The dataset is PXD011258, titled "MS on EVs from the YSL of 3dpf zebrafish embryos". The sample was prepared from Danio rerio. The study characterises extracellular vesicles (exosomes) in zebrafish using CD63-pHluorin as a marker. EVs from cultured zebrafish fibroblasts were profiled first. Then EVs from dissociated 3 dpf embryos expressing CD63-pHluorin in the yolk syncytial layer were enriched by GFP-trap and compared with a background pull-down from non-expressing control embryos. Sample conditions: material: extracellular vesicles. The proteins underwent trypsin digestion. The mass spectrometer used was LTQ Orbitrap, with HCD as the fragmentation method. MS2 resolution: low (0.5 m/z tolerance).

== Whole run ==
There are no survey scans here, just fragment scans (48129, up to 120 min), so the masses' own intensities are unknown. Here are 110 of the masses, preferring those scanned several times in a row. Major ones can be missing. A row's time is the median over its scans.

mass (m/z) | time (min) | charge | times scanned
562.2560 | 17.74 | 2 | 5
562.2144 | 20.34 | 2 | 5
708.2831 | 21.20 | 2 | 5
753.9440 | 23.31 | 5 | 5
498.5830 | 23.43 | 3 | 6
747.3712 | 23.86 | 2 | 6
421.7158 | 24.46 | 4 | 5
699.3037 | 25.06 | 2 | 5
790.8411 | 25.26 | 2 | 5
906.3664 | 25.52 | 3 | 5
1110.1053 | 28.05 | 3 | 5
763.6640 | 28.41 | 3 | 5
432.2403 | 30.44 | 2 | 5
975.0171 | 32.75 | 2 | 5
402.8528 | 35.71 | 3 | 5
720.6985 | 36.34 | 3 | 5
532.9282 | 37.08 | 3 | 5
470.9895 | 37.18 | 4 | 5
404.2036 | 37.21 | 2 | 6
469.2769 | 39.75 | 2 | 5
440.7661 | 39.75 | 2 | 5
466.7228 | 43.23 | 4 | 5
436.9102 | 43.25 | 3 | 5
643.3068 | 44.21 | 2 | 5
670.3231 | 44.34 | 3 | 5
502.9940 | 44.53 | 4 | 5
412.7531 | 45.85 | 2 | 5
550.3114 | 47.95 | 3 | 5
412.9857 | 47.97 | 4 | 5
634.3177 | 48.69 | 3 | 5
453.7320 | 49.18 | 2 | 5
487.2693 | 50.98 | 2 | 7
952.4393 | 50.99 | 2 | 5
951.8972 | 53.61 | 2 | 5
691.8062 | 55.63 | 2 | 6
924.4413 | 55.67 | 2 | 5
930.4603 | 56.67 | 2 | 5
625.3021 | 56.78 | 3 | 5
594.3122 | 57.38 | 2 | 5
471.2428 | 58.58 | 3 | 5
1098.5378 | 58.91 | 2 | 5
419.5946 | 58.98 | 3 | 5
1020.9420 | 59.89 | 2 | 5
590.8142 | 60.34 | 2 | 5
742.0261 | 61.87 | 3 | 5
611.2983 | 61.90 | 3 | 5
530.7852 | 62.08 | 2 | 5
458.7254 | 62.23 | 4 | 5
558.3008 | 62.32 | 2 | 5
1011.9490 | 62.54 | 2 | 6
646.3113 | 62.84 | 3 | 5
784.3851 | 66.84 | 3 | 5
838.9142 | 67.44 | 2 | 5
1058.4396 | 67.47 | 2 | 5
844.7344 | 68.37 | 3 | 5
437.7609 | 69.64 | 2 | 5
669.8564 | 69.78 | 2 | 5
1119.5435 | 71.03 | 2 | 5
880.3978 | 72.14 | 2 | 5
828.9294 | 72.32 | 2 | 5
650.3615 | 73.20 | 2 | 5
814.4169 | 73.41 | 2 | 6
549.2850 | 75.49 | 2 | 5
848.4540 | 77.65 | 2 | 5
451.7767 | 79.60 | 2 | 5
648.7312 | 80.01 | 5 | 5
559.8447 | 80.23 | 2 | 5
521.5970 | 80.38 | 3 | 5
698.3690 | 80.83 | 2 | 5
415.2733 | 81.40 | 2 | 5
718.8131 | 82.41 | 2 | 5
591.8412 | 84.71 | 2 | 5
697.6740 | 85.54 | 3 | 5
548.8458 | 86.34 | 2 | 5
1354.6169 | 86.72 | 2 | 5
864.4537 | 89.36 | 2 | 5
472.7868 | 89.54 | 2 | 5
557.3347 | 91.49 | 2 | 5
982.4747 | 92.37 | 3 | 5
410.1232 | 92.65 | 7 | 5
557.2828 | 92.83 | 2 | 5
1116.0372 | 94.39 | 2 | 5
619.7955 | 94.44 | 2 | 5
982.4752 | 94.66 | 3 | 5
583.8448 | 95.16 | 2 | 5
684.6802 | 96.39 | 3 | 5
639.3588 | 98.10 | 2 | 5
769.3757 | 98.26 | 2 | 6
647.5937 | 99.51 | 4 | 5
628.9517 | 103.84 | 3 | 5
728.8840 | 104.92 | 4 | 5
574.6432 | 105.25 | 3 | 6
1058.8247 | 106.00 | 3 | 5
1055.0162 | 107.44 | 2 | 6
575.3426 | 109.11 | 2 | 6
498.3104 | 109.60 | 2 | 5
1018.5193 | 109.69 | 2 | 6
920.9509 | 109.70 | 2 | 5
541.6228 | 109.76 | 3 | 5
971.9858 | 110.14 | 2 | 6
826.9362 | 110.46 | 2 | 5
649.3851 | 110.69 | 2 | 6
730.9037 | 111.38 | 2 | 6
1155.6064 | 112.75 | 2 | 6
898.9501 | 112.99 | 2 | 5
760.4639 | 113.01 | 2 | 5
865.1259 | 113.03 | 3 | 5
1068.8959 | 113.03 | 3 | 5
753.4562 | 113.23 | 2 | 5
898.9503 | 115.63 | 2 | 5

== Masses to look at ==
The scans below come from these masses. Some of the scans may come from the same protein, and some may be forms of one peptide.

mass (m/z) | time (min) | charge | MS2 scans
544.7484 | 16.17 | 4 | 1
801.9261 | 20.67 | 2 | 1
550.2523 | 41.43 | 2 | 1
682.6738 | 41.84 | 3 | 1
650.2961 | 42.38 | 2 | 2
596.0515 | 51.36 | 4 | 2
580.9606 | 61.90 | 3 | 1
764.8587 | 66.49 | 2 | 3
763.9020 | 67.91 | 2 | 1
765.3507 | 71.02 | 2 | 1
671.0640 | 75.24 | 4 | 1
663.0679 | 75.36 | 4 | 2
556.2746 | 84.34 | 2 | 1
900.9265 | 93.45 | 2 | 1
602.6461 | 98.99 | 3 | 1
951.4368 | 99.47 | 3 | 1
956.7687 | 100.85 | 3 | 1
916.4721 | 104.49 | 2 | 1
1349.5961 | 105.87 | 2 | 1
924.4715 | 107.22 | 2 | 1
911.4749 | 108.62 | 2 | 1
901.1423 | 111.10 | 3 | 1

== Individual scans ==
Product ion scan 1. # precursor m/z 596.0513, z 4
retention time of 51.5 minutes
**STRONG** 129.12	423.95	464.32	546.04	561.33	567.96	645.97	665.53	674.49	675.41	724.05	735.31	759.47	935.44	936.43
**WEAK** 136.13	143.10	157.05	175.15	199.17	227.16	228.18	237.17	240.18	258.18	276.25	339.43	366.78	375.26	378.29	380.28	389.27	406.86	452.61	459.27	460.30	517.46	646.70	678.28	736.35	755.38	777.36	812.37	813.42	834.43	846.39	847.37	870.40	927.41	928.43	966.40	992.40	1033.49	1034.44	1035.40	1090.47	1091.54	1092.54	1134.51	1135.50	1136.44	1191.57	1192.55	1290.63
Sequences that fit: unknown

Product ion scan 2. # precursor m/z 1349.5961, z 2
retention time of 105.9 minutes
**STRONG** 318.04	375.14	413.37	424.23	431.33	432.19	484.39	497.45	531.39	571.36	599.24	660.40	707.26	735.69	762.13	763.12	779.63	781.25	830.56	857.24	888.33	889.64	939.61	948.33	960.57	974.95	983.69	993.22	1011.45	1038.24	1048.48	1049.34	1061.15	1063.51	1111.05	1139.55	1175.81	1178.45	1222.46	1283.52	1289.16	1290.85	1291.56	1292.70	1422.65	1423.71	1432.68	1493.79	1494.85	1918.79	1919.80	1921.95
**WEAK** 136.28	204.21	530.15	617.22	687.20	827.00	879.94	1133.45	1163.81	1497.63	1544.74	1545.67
Sequences that fit:
1. GELSDDYPSLQAMGWC(cam)NNEVGSLR [90%]
Fragment annotation:
136.28	Imm-Y
375.14	y3
432.19	y4
531.39	y5
599.24	b6-H2O
617.22	b6
660.40	y6
762.13	b7-H2O
763.12	b7-H2O isotope
888.33	y8
1048.48	y9
1049.34	a10
1291.56	y11
1292.70	y11 isotope
1422.65	y12
1423.71	y12 isotope
1493.79	y13
1918.79	y17

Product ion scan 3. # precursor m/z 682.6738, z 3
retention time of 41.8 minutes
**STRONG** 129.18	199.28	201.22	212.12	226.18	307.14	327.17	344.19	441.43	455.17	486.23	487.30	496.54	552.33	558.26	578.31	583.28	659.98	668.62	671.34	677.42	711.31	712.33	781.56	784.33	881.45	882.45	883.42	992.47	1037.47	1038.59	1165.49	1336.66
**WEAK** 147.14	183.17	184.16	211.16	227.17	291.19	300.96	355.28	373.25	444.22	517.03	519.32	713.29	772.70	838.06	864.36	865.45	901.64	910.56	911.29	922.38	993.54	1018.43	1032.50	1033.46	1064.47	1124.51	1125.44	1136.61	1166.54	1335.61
Sequences that fit:
1. KEDLPQPNDQPIINHC(cam)K [99%]
Fragment annotation:
147.14	y1
307.14	y2
373.25	b3
441.43	y7 2+
444.22	y3
486.23	b4
487.30	b4 isotope
519.32	b9 2+
558.26	y4
583.28	b5 or b10 2+
668.62	y11 2+
671.34	y5
711.31	b6
712.33	b6 isotope
784.33	y6
881.45	y7
882.45	y7 isotope
922.38	b8
992.47	y8-NH3
993.54	y8-NH3 isotope
1037.47	b9
1124.51	y9
1165.49	b10
1166.54	b10 isotope
1335.61	y11

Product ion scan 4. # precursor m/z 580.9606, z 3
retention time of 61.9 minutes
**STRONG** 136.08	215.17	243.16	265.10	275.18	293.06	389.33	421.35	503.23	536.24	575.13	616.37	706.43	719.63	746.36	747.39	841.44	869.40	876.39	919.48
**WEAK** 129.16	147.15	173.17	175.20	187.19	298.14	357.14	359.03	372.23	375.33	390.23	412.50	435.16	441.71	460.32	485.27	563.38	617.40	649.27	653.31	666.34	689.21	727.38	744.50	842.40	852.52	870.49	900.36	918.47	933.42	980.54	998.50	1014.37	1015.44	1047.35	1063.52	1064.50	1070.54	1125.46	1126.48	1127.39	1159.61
Sequences that fit:
1. (+26)-EFGSHSQTPQIQSIR [85%]
Fragment annotation:
175.20	y1
275.18	a2
293.06	b5 2+
357.14	y3-H2O
375.33	y3
421.35	y7 2+
441.71	b8-H2O 2+
485.27	y4-H2O
503.23	y4
536.24	y9 2+
563.38	b10 2+
575.13	p-H2O 3+
616.37	y5
617.40	y5 isotope
653.31	b6-H2O
727.38	b13 2+ or y6-NH3
744.50	y6
841.44	y7
842.40	y7 isotope
900.36	b8
1070.54	y9
1125.46	b10
1126.48	b10 isotope

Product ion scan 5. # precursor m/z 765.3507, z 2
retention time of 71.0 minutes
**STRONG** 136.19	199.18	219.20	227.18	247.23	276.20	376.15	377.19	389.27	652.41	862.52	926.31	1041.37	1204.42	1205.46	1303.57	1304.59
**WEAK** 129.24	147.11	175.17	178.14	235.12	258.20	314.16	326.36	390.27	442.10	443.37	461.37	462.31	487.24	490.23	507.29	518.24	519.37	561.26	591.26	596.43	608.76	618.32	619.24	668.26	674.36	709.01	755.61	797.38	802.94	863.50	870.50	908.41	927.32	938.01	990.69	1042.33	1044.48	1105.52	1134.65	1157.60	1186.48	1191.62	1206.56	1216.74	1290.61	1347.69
Sequences that fit:
1. IIVYDEEC(cam)FQ(deam)GR [95%]
Fragment annotation:
136.19	Imm-Y
175.17	y1
199.18	a2
227.18	b2
326.36	b3
461.37	a4
490.23	y4-H2O
652.41	y10 2+
668.26	y5
709.01	y11 2+
797.38	y6
862.52	b7
863.50	b7 isotope
908.41	y7-H2O
926.31	y7
927.32	y7 isotope
1041.37	y8
1042.33	y8 isotope
1186.48	y9-H2O
1204.42	y9
1205.46	y9 isotope
1303.57	y10
1304.59	y10 isotope

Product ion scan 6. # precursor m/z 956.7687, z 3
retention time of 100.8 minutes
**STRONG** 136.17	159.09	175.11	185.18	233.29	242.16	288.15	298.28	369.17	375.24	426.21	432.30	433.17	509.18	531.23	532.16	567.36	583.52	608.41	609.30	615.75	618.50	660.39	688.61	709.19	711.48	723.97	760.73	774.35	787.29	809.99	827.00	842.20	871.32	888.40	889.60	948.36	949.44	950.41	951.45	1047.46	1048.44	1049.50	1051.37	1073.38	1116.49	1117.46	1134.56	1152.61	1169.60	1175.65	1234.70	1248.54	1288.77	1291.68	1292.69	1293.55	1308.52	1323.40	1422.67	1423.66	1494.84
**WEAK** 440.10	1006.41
Compared with scan 2, this peptide measures about 170.11 Da heavier. The peaks in common include that scan's y3, y4, y5, y6, y8, y9, y11 and y12. Moved by the same mass: scan 2's b6 to 787.29 (b7 here).
Sequences that fit:
1. (ac)-KGELSDDYPSLQAMGWC(cam)NNEVGSLR [55%]
Fragment annotation:
136.17	Imm-Y
159.09	Imm-W
175.11	y1
288.15	y2
375.24	y3
432.30	y4
531.23	y5
660.39	y6
688.61	b12 2+
723.97	b13 2+
774.35	y7
787.29	b7
888.40	y8
889.60	y8 isotope
950.41	b8
1047.46	b9
1048.44	y9
1049.50	y9 isotope
1116.49	b10-H2O
1117.46	b10-NH3
1134.56	b10
1169.60	b20 2+
1234.70	y10
1291.68	y11
1422.67	y12

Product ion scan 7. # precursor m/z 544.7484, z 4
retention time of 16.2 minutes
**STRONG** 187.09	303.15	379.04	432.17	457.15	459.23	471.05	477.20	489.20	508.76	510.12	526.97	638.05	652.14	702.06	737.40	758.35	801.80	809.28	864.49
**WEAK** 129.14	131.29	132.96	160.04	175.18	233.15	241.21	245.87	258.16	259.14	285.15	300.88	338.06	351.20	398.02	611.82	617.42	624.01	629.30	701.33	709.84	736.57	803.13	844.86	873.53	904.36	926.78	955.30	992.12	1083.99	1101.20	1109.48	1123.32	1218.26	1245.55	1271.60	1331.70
Sequences that fit:
1. KEEEEEEEGRGVASGAGEGAR [99%]
Fragment annotation:
175.18	y1
241.21	b2-NH3
258.16	b2
285.15	y3-H2O
303.15	y3
432.17	y4
457.15	y11-H2O 2+
489.20	y5
617.42	y7
652.14	b11 2+
701.33	b12 2+
702.06	y15 2+
758.35	y9-NH3
809.28	b15 2+
844.86	b16 2+
1245.55	b10

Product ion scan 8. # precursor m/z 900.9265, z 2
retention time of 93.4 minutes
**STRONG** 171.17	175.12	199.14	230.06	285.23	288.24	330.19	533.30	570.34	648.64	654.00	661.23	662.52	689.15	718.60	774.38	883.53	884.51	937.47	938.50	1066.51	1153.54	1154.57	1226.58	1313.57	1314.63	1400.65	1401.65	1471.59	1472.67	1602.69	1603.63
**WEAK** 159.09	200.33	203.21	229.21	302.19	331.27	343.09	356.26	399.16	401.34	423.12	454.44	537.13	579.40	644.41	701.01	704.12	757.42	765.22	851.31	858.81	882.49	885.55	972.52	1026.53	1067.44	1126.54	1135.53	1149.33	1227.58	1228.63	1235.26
Sequences that fit:
1. VVMASC(cam)SEYIQNMLR [99%]
Fragment annotation:
171.17	a2
175.12	y1
199.14	b2
288.24	y2
302.19	a3
330.19	b3
401.34	b4
533.30	y4
661.23	y5
701.01	y11 2+
757.42	y6-NH3
774.38	y6
851.31	y14 2+
937.47	y7
938.50	y7 isotope
1066.51	y8
1067.44	y8 isotope
1135.53	y9-H2O
1153.54	y9
1154.57	y9 isotope
1313.57	y10
1314.63	y10 isotope
1400.65	y11
1401.65	y11 isotope
1471.59	y12
1472.67	y12 isotope
1602.69	y13
1603.63	y13 isotope

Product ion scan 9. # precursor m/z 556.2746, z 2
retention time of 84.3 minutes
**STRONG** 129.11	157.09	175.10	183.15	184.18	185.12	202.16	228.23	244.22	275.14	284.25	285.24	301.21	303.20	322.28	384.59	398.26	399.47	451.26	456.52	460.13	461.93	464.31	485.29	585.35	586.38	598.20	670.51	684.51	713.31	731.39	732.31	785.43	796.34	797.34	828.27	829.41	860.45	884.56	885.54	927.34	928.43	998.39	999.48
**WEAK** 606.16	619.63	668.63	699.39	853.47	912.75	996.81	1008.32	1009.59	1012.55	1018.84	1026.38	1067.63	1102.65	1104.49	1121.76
Sequences that fit:
1. LAVDDFEFR [99%]
Fragment annotation:
157.09	a2
175.10	y1
185.12	b2
284.25	b3
322.28	y2
451.26	y3
464.31	y7 2+
598.20	y4
713.31	y5
828.27	y6
829.41	y6 isotope
927.34	y7
928.43	y7 isotope
998.39	y8
999.48	y8 isotope

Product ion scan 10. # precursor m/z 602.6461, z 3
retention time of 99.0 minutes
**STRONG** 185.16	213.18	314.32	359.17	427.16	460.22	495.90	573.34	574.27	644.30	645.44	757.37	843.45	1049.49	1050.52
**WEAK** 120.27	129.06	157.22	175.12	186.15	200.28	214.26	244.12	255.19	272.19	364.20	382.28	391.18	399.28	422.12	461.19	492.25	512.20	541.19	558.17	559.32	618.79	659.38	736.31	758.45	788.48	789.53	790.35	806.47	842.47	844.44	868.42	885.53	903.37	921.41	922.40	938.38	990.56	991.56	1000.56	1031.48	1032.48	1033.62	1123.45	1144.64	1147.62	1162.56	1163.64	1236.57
Sequences that fit:
1. AGGQIMTFDQLALTSPR [99%]
Fragment annotation:
129.06	b2
175.12	y1
255.19	y2-NH3
272.19	y2
359.17	y3
399.28	a5
427.16	b5
460.22	y4
492.25	y9-NH3 2+ or y9-H2O 2+
541.19	b6-NH3
558.17	b6
559.32	b6 isotope
573.34	y5
644.30	y6
645.44	y6 isotope
659.38	b7
757.37	y7
758.45	y7 isotope
806.47	b8
885.53	y8
903.37	b9-H2O
921.41	b9
922.40	b9 isotope
1000.56	y9
1031.48	b10-H2O
1032.48	b10-H2O isotope
1049.49	b10
1050.52	b10 isotope
1147.62	y10
1162.56	b11

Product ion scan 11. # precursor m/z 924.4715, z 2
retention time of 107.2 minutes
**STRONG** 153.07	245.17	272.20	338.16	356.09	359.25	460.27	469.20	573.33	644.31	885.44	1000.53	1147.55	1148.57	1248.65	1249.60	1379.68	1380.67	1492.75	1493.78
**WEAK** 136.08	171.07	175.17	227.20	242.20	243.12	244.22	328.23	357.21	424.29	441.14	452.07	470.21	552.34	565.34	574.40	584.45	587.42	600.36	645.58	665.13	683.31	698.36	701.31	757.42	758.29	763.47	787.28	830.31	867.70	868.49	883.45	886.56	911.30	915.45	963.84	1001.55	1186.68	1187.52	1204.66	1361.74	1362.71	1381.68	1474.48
Against scan 10, the neutral mass is about 42.01 Da heavier. Shared peaks include scan 10's y3, y4, y5, y6, y7, y8, y9 and y10. Shifted by that mass: scan 10's b2 to 171.07, b5 to 469.20, b6 to 600.36, b7 to 701.31, b11 to 1204.66.
Sequences that fit:
1. (ac)-AGGQIMTFDQLALTSPR [65%]
Fragment annotation:
153.07	b2-H2O
171.07	b2
175.17	y1
272.20	y2
328.23	a4
338.16	b4-H2O
356.09	b4
357.21	b4 isotope
359.25	y3
441.14	a5
452.07	b5-NH3
460.27	y4
469.20	b5
470.21	b5 isotope
565.34	y10-H2O 2+
573.33	y5
600.36	b6
644.31	y6
683.31	b7-H2O
701.31	b7
757.42	y7
830.31	b8-H2O or y15-H2O 2+
885.44	y8
886.56	y8 isotope
915.45	p-H2O 2+
1000.53	y9
1001.55	y9 isotope
1147.55	y10
1148.57	y10 isotope
1186.68	b11-H2O
1204.66	b11
1248.65	y11
1249.60	y11 isotope
1361.74	y12-H2O
1362.71	y12-H2O isotope
1379.68	y12
1380.67	y12 isotope
1492.75	y13
1493.78	y13 isotope

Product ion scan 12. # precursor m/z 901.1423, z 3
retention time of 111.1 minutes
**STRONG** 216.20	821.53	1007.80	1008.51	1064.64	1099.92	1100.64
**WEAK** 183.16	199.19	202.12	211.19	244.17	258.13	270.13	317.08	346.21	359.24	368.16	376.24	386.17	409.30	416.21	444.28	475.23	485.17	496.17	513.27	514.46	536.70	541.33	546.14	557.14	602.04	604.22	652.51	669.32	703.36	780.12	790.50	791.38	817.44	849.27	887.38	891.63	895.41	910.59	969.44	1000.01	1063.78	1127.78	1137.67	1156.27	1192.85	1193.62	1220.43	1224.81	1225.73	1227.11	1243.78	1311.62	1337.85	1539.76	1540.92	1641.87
Sequences that fit:
1. SQTSVALPIYTSDLSHLALVEEAQK via the M+1 peak [99%]
Fragment annotation:
199.19	b2-NH3
216.20	b2
258.13	y2-NH3
317.08	b3
346.21	y3
376.24	a4
386.17	b4-H2O
444.28	y8 2+
475.23	y4
602.04	y16 3+
604.22	y5
703.36	y6
887.38	y8
1000.01	b19 2+
1007.80	y18 2+
1099.92	y20 2+
1137.67	y10
1192.85	y22 2+
1224.81	y11
1337.85	y12
1539.76	y14
1540.92	y14 isotope

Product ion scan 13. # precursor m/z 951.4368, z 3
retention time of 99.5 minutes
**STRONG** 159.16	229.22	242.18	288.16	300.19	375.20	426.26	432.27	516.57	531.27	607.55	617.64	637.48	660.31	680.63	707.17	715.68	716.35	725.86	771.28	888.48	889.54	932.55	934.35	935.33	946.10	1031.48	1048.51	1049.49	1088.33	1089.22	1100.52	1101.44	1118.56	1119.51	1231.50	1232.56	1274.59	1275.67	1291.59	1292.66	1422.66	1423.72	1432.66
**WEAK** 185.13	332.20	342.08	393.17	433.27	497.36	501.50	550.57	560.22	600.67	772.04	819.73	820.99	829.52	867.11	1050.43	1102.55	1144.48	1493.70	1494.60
Sequences that fit:
1. (+26)-KGELSDDYPSLQAMGWC(cam)NNEVGSLR [50%]
Fragment annotation:
159.16	Imm-W
288.16	y2
375.20	y3
426.26	a4
432.27	y4
433.27	y4 isotope
531.27	y5
560.22	b10 2+
660.31	y6
680.63	b12 2+
771.28	b7
888.48	y8
934.35	b8
935.33	b8 isotope
1031.48	b9 or y9-NH3
1048.51	y9
1049.49	y9 isotope
1100.52	b10-H2O
1101.44	b10-NH3
1102.55	b10-NH3 isotope
1118.56	b10
1231.50	b11
1291.59	y11
1422.66	y12
1423.72	y12 isotope
1493.70	y13
1494.60	y13 isotope

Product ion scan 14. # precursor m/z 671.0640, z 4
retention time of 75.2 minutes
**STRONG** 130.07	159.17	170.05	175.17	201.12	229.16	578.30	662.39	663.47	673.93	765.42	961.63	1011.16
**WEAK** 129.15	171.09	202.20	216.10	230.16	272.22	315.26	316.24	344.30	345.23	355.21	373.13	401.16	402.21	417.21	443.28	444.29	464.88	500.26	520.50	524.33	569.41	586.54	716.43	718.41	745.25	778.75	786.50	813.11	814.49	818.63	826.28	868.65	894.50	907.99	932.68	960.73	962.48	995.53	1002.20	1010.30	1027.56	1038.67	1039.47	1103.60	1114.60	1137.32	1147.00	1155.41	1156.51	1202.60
Sequences that fit:
1. VESGAW(diox)VGYEHASYQGHQFVLER [90%]
Fragment annotation:
175.17	y1
201.12	a2
229.16	b2
316.24	b3
345.23	a4
355.21	b4-H2O
373.13	b4
417.21	y3
464.88	y7 2+
662.39	b6
663.47	y5
786.50	y13 2+
818.63	y21 3+ or b8
868.65	b16-H2O 2+
932.68	y15 2+
1010.30	b18 2+
1155.41	y19 2+

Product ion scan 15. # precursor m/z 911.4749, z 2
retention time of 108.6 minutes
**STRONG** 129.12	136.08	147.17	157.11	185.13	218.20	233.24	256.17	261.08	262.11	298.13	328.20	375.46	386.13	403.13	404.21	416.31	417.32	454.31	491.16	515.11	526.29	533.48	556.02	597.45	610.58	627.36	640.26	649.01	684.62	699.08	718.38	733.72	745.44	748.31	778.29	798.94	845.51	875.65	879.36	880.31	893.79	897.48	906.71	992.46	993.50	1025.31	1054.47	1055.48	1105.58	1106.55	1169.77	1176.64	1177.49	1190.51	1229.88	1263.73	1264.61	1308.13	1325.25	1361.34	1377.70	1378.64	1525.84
Sequences that fit:
1. LALFNSALLMQESGEAK [99%]
Fragment annotation:
129.12	y1-H2O
147.17	y1
157.11	a2
185.13	b2
218.20	y2
298.13	b3
386.13	y4-H2O
404.21	y4
417.32	a4
491.16	y5
748.31	y7
879.36	y8
880.31	y8 isotope
992.46	y9
993.50	y9 isotope
1105.58	y10
1106.55	y10 isotope
1176.64	y11
1177.49	y11 isotope
1263.73	y12
1264.61	y12 isotope
1377.70	y13
1378.64	y13 isotope

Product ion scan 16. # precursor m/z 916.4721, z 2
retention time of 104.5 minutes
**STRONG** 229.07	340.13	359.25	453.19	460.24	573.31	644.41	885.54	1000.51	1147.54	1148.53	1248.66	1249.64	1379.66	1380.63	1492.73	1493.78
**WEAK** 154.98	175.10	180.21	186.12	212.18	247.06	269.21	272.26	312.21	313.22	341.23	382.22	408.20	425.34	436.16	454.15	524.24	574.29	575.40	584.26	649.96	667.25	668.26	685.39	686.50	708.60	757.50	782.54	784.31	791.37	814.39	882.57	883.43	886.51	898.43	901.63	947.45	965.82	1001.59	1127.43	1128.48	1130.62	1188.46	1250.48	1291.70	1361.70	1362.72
Compared with scan 10, this peptide measures about 26.01 Da heavier. Recurring here: that scan's y3, y4, y5, y6, y7, y8, y9 and y10. Shifted by that mass: that scan's b2 to 154.98, b5 to 453.19, b6 to 584.26, b7 to 685.39, b9 to 947.45.
Sequences that fit:
1. (+26)-AGGQIMTFDQLALTSPR [85%]
Fragment annotation:
154.98	b2
175.10	y1
212.18	b3
272.26	y2
312.21	a4
340.13	b4
359.25	y3
425.34	a5
436.16	b5-NH3
453.19	b5
454.15	b5 isotope
460.24	y4
573.31	y5
584.26	b6
644.41	y6
667.25	b7-H2O
685.39	b7
757.50	y7
814.39	b8-H2O
885.54	y8
886.51	y8 isotope
947.45	b9
1000.51	y9
1001.59	y9 isotope
1130.62	y10-NH3
1147.54	y10
1148.53	y10 isotope
1188.46	b11
1248.66	y11
1249.64	y11 isotope
1361.70	y12-H2O
1379.66	y12
1380.63	y12 isotope
1492.73	y13
1493.78	y13 isotope

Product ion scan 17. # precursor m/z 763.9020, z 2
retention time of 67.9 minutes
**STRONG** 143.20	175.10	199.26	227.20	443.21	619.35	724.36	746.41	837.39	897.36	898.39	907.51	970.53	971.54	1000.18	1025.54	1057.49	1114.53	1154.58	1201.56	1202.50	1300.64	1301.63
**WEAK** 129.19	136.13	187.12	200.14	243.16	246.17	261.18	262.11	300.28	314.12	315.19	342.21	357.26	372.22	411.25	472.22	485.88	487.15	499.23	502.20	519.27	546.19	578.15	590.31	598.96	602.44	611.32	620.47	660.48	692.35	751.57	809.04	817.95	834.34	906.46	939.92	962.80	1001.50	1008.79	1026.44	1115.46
Sequences that fit:
1. ILVSGGYINNAYSR [99%]
Fragment annotation:
136.13	Imm-Y
175.10	y1
199.26	a2
227.20	b2
262.11	y2
499.23	a6
724.36	y6
837.39	y7
1057.49	y9
1114.53	y10
1115.46	y10 isotope
1201.56	y11
1202.50	y11 isotope
1300.64	y12
1301.63	y12 isotope

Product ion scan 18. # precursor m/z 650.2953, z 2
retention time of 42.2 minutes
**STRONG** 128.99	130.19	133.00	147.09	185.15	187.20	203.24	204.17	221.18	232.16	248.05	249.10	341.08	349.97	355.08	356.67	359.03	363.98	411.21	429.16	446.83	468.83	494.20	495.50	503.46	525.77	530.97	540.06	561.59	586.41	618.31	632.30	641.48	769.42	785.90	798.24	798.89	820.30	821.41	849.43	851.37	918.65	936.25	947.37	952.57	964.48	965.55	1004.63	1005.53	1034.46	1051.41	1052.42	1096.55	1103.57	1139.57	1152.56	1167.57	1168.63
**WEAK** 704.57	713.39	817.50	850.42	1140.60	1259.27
Sequences that fit:
1. M(ox)TSFRPISC(cam)AN [99%]
Fragment annotation:
133.00	y1
204.17	y2
221.18	a2
249.10	b2
363.98	y3
468.83	b8 2+
641.48	p-H2O 2+
817.50	y7
849.43	b7
850.42	b7 isotope
936.25	b8
947.37	y8-NH3
964.48	y8
965.55	y8 isotope
1034.46	y9-NH3
1051.41	y9
1096.55	b9
1139.57	a10
1152.56	y10
1167.57	b10

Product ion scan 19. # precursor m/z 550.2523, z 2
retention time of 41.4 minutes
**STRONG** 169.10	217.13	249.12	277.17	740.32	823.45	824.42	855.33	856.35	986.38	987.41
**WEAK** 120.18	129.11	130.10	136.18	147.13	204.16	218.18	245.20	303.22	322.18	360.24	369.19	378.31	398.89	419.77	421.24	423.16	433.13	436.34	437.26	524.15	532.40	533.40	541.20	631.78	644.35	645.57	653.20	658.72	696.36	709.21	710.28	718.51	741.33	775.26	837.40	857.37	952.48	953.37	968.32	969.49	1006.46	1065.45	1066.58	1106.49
Sequences that fit:
1. IMDSETFEK [99%]
Fragment annotation:
120.18	Imm-F
129.11	y1-H2O
147.13	y1
217.13	a2
245.20	b2
360.24	b3
423.16	y3
524.15	y4
541.20	p-H2O 2+
653.20	y5
740.32	y6
741.33	y6 isotope
824.42	b7
837.40	y7-H2O
855.33	y7
856.35	y7 isotope
953.37	b8
968.32	y8-H2O
969.49	y8-NH3
986.38	y8
987.41	y8 isotope

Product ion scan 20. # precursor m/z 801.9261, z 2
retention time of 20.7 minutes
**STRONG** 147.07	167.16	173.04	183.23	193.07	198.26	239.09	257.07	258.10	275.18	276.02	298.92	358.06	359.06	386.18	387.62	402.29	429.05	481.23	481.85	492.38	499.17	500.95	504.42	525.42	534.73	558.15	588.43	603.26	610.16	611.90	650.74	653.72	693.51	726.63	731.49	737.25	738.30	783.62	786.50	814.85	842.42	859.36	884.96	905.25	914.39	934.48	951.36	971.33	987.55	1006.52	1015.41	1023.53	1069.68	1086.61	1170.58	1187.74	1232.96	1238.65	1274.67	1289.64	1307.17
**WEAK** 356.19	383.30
Sequences that fit:
1. VTQSTVQQQSIQQK [99%]
Fragment annotation:
147.07	y1
173.04	a2
257.07	y2-H2O
275.18	y2
386.18	y3-NH3
499.17	b5-H2O
588.43	a6
603.26	y5
731.49	y6
842.42	y7-NH3
859.36	y7
987.55	y8
1086.61	y9
1170.58	y10-NH3
1187.74	y10
1274.67	y11

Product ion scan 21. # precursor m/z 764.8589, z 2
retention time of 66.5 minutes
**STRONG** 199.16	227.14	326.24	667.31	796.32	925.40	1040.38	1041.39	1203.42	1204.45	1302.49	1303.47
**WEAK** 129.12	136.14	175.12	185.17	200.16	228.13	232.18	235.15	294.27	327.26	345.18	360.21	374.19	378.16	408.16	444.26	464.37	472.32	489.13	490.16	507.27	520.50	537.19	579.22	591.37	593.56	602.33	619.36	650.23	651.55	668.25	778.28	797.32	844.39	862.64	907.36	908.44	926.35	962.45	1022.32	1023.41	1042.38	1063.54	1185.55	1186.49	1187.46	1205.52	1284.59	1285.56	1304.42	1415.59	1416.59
Against scan 5, this peptide measures about 0.98 Da lighter. Shared peaks include scan 5's b2, b3 and y1.
Sequences that fit:
1. IIVYDEEC(cam)FQGR [99%]
Fragment annotation:
136.14	Imm-Y
175.12	y1
199.16	a2
227.14	b2
232.18	y2
326.24	b3
360.21	y3
472.32	b4-NH3
507.27	y4
602.33	y9 2+
667.31	y5
668.25	y5 isotope
778.28	y6-H2O
796.32	y6
797.32	y6 isotope
844.39	b7-H2O
907.36	y7-H2O
925.40	y7
926.35	y7 isotope
1040.38	y8
1041.39	y8 isotope
1185.55	y9-H2O
1203.42	y9
1204.45	y9 isotope
1285.56	y10-NH3
1302.49	y10
1303.47	y10 isotope
1415.59	y11
1416.59	y11 isotope

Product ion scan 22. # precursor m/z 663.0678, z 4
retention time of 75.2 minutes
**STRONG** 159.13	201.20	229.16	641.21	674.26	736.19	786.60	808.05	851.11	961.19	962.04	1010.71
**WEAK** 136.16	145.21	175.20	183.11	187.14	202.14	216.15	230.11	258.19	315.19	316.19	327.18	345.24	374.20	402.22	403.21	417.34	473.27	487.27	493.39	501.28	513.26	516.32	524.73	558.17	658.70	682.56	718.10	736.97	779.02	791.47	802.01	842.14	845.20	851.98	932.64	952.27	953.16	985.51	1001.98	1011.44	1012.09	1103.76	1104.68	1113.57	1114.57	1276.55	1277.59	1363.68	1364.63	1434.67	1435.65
Compared with scan 14, the neutral mass is about 31.98 Da lighter. The peaks in common include scan 14's b2, y1, y3 and y15 2+.
Sequences that fit:
1. VESGAWVGYEHASYQGHQFVLER [99%]
Fragment annotation:
136.16	Imm-Y
159.13	Imm-W
175.20	y1
201.20	a2
229.16	b2
345.24	a4
417.34	y3
493.39	y8 2+
516.32	y4
641.21	y16 3+
658.70	p-H2O 4+
674.26	y17 3+
682.56	y11 2+
718.10	y12 2+
736.19	y18 3+
779.02	y20 3+
786.60	y13 2+ or b8
791.47	y6
808.05	y21 3+
845.20	y22-H2O 3+ or y22-NH3 3+
851.11	y14 2+
932.64	y15 2+
961.19	y16 2+
985.51	y8
1010.71	y17 2+
1103.76	y18 2+
1113.57	y9
1114.57	y9 isotope
1276.55	y10
1277.59	y10 isotope
1363.68	y11
1364.63	y11 isotope
1434.67	y12
1435.65	y12 isotope

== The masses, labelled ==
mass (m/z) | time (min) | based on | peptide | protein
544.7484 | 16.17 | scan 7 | KEEEEEEEGRGVASGAGEGAR | tmtc3
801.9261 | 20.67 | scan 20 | VTQSTVQQQSIQQK | xirp2a
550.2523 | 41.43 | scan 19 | IMDSETFEK | zmpste24
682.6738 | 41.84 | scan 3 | KEDLPQPNDQPIINHC(cam)K | itgb1b
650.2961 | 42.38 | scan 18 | M(ox)TSFRPISC(cam)AN | cryba4
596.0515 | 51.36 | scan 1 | unassigned | -
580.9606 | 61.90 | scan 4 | (+26)-EFGSHSQTPQIQSIR | cryba4
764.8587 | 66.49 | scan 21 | IIVYDEEC(cam)FQGR | cryba4
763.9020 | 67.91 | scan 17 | ILVSGGYINNAYSR | klhl31
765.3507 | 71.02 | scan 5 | IIVYDEEC(cam)FQ(deam)GR | cryba4
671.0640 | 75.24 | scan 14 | VESGAW(diox)VGYEHASYQGHQFVLER | cryba4
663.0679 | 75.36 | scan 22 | VESGAWVGYEHASYQGHQFVLER | cryba4
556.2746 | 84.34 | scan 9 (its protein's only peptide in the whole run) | LAVDDFEFR | ipo11 (rests on one peptide)
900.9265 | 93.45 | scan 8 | VVMASC(cam)SEYIQNMLR | klhl31
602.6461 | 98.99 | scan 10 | AGGQIMTFDQLALTSPR | rpl18
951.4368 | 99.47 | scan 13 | (+26)-KGELSDDYPSLQAMGWC(cam)NNEVGSLR (only a guess) | cryba4, if the peptide is right
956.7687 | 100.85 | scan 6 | (ac)-KGELSDDYPSLQAMGWC(cam)NNEVGSLR (uncertain) | cryba4, if the peptide is right
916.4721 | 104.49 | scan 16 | (+26)-AGGQIMTFDQLALTSPR | rpl18
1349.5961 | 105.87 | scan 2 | GELSDDYPSLQAMGWC(cam)NNEVGSLR | cryba4
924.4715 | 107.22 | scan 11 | (ac)-AGGQIMTFDQLALTSPR (uncertain) | rpl18, if the peptide is right
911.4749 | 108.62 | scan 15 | LALFNSALLMQESGEAK | tmtc3
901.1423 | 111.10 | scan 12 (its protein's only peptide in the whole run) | SQTSVALPIYTSDLSHLALVEEAQK via the M+1 peak | rsl1d1 (rests on one peptide)

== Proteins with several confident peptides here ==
- Scans 2, 4, 5, 14, 18, 21 and 22: 5 peptides of Beta-crystallin A4 (cryba4, Q52JI7). These scans cover residues 14-25, 49-71, 91-101, 120-143 and 178-192 of its 196 residues. Scans 6 and 13 may belong here too.
- Scans 7 and 15: 2 peptides of Protein O-mannosyl-transferase TMTC3 (tmtc3, E7FG92). These scans cover residues 632-648 and 849-869 of its 932 residues.
- Scans 8 and 17: 2 peptides of Kelch-like protein 31 (klhl31, Q6Q7X9). These scans cover residues 90-104 and 469-482 of its 635 residues.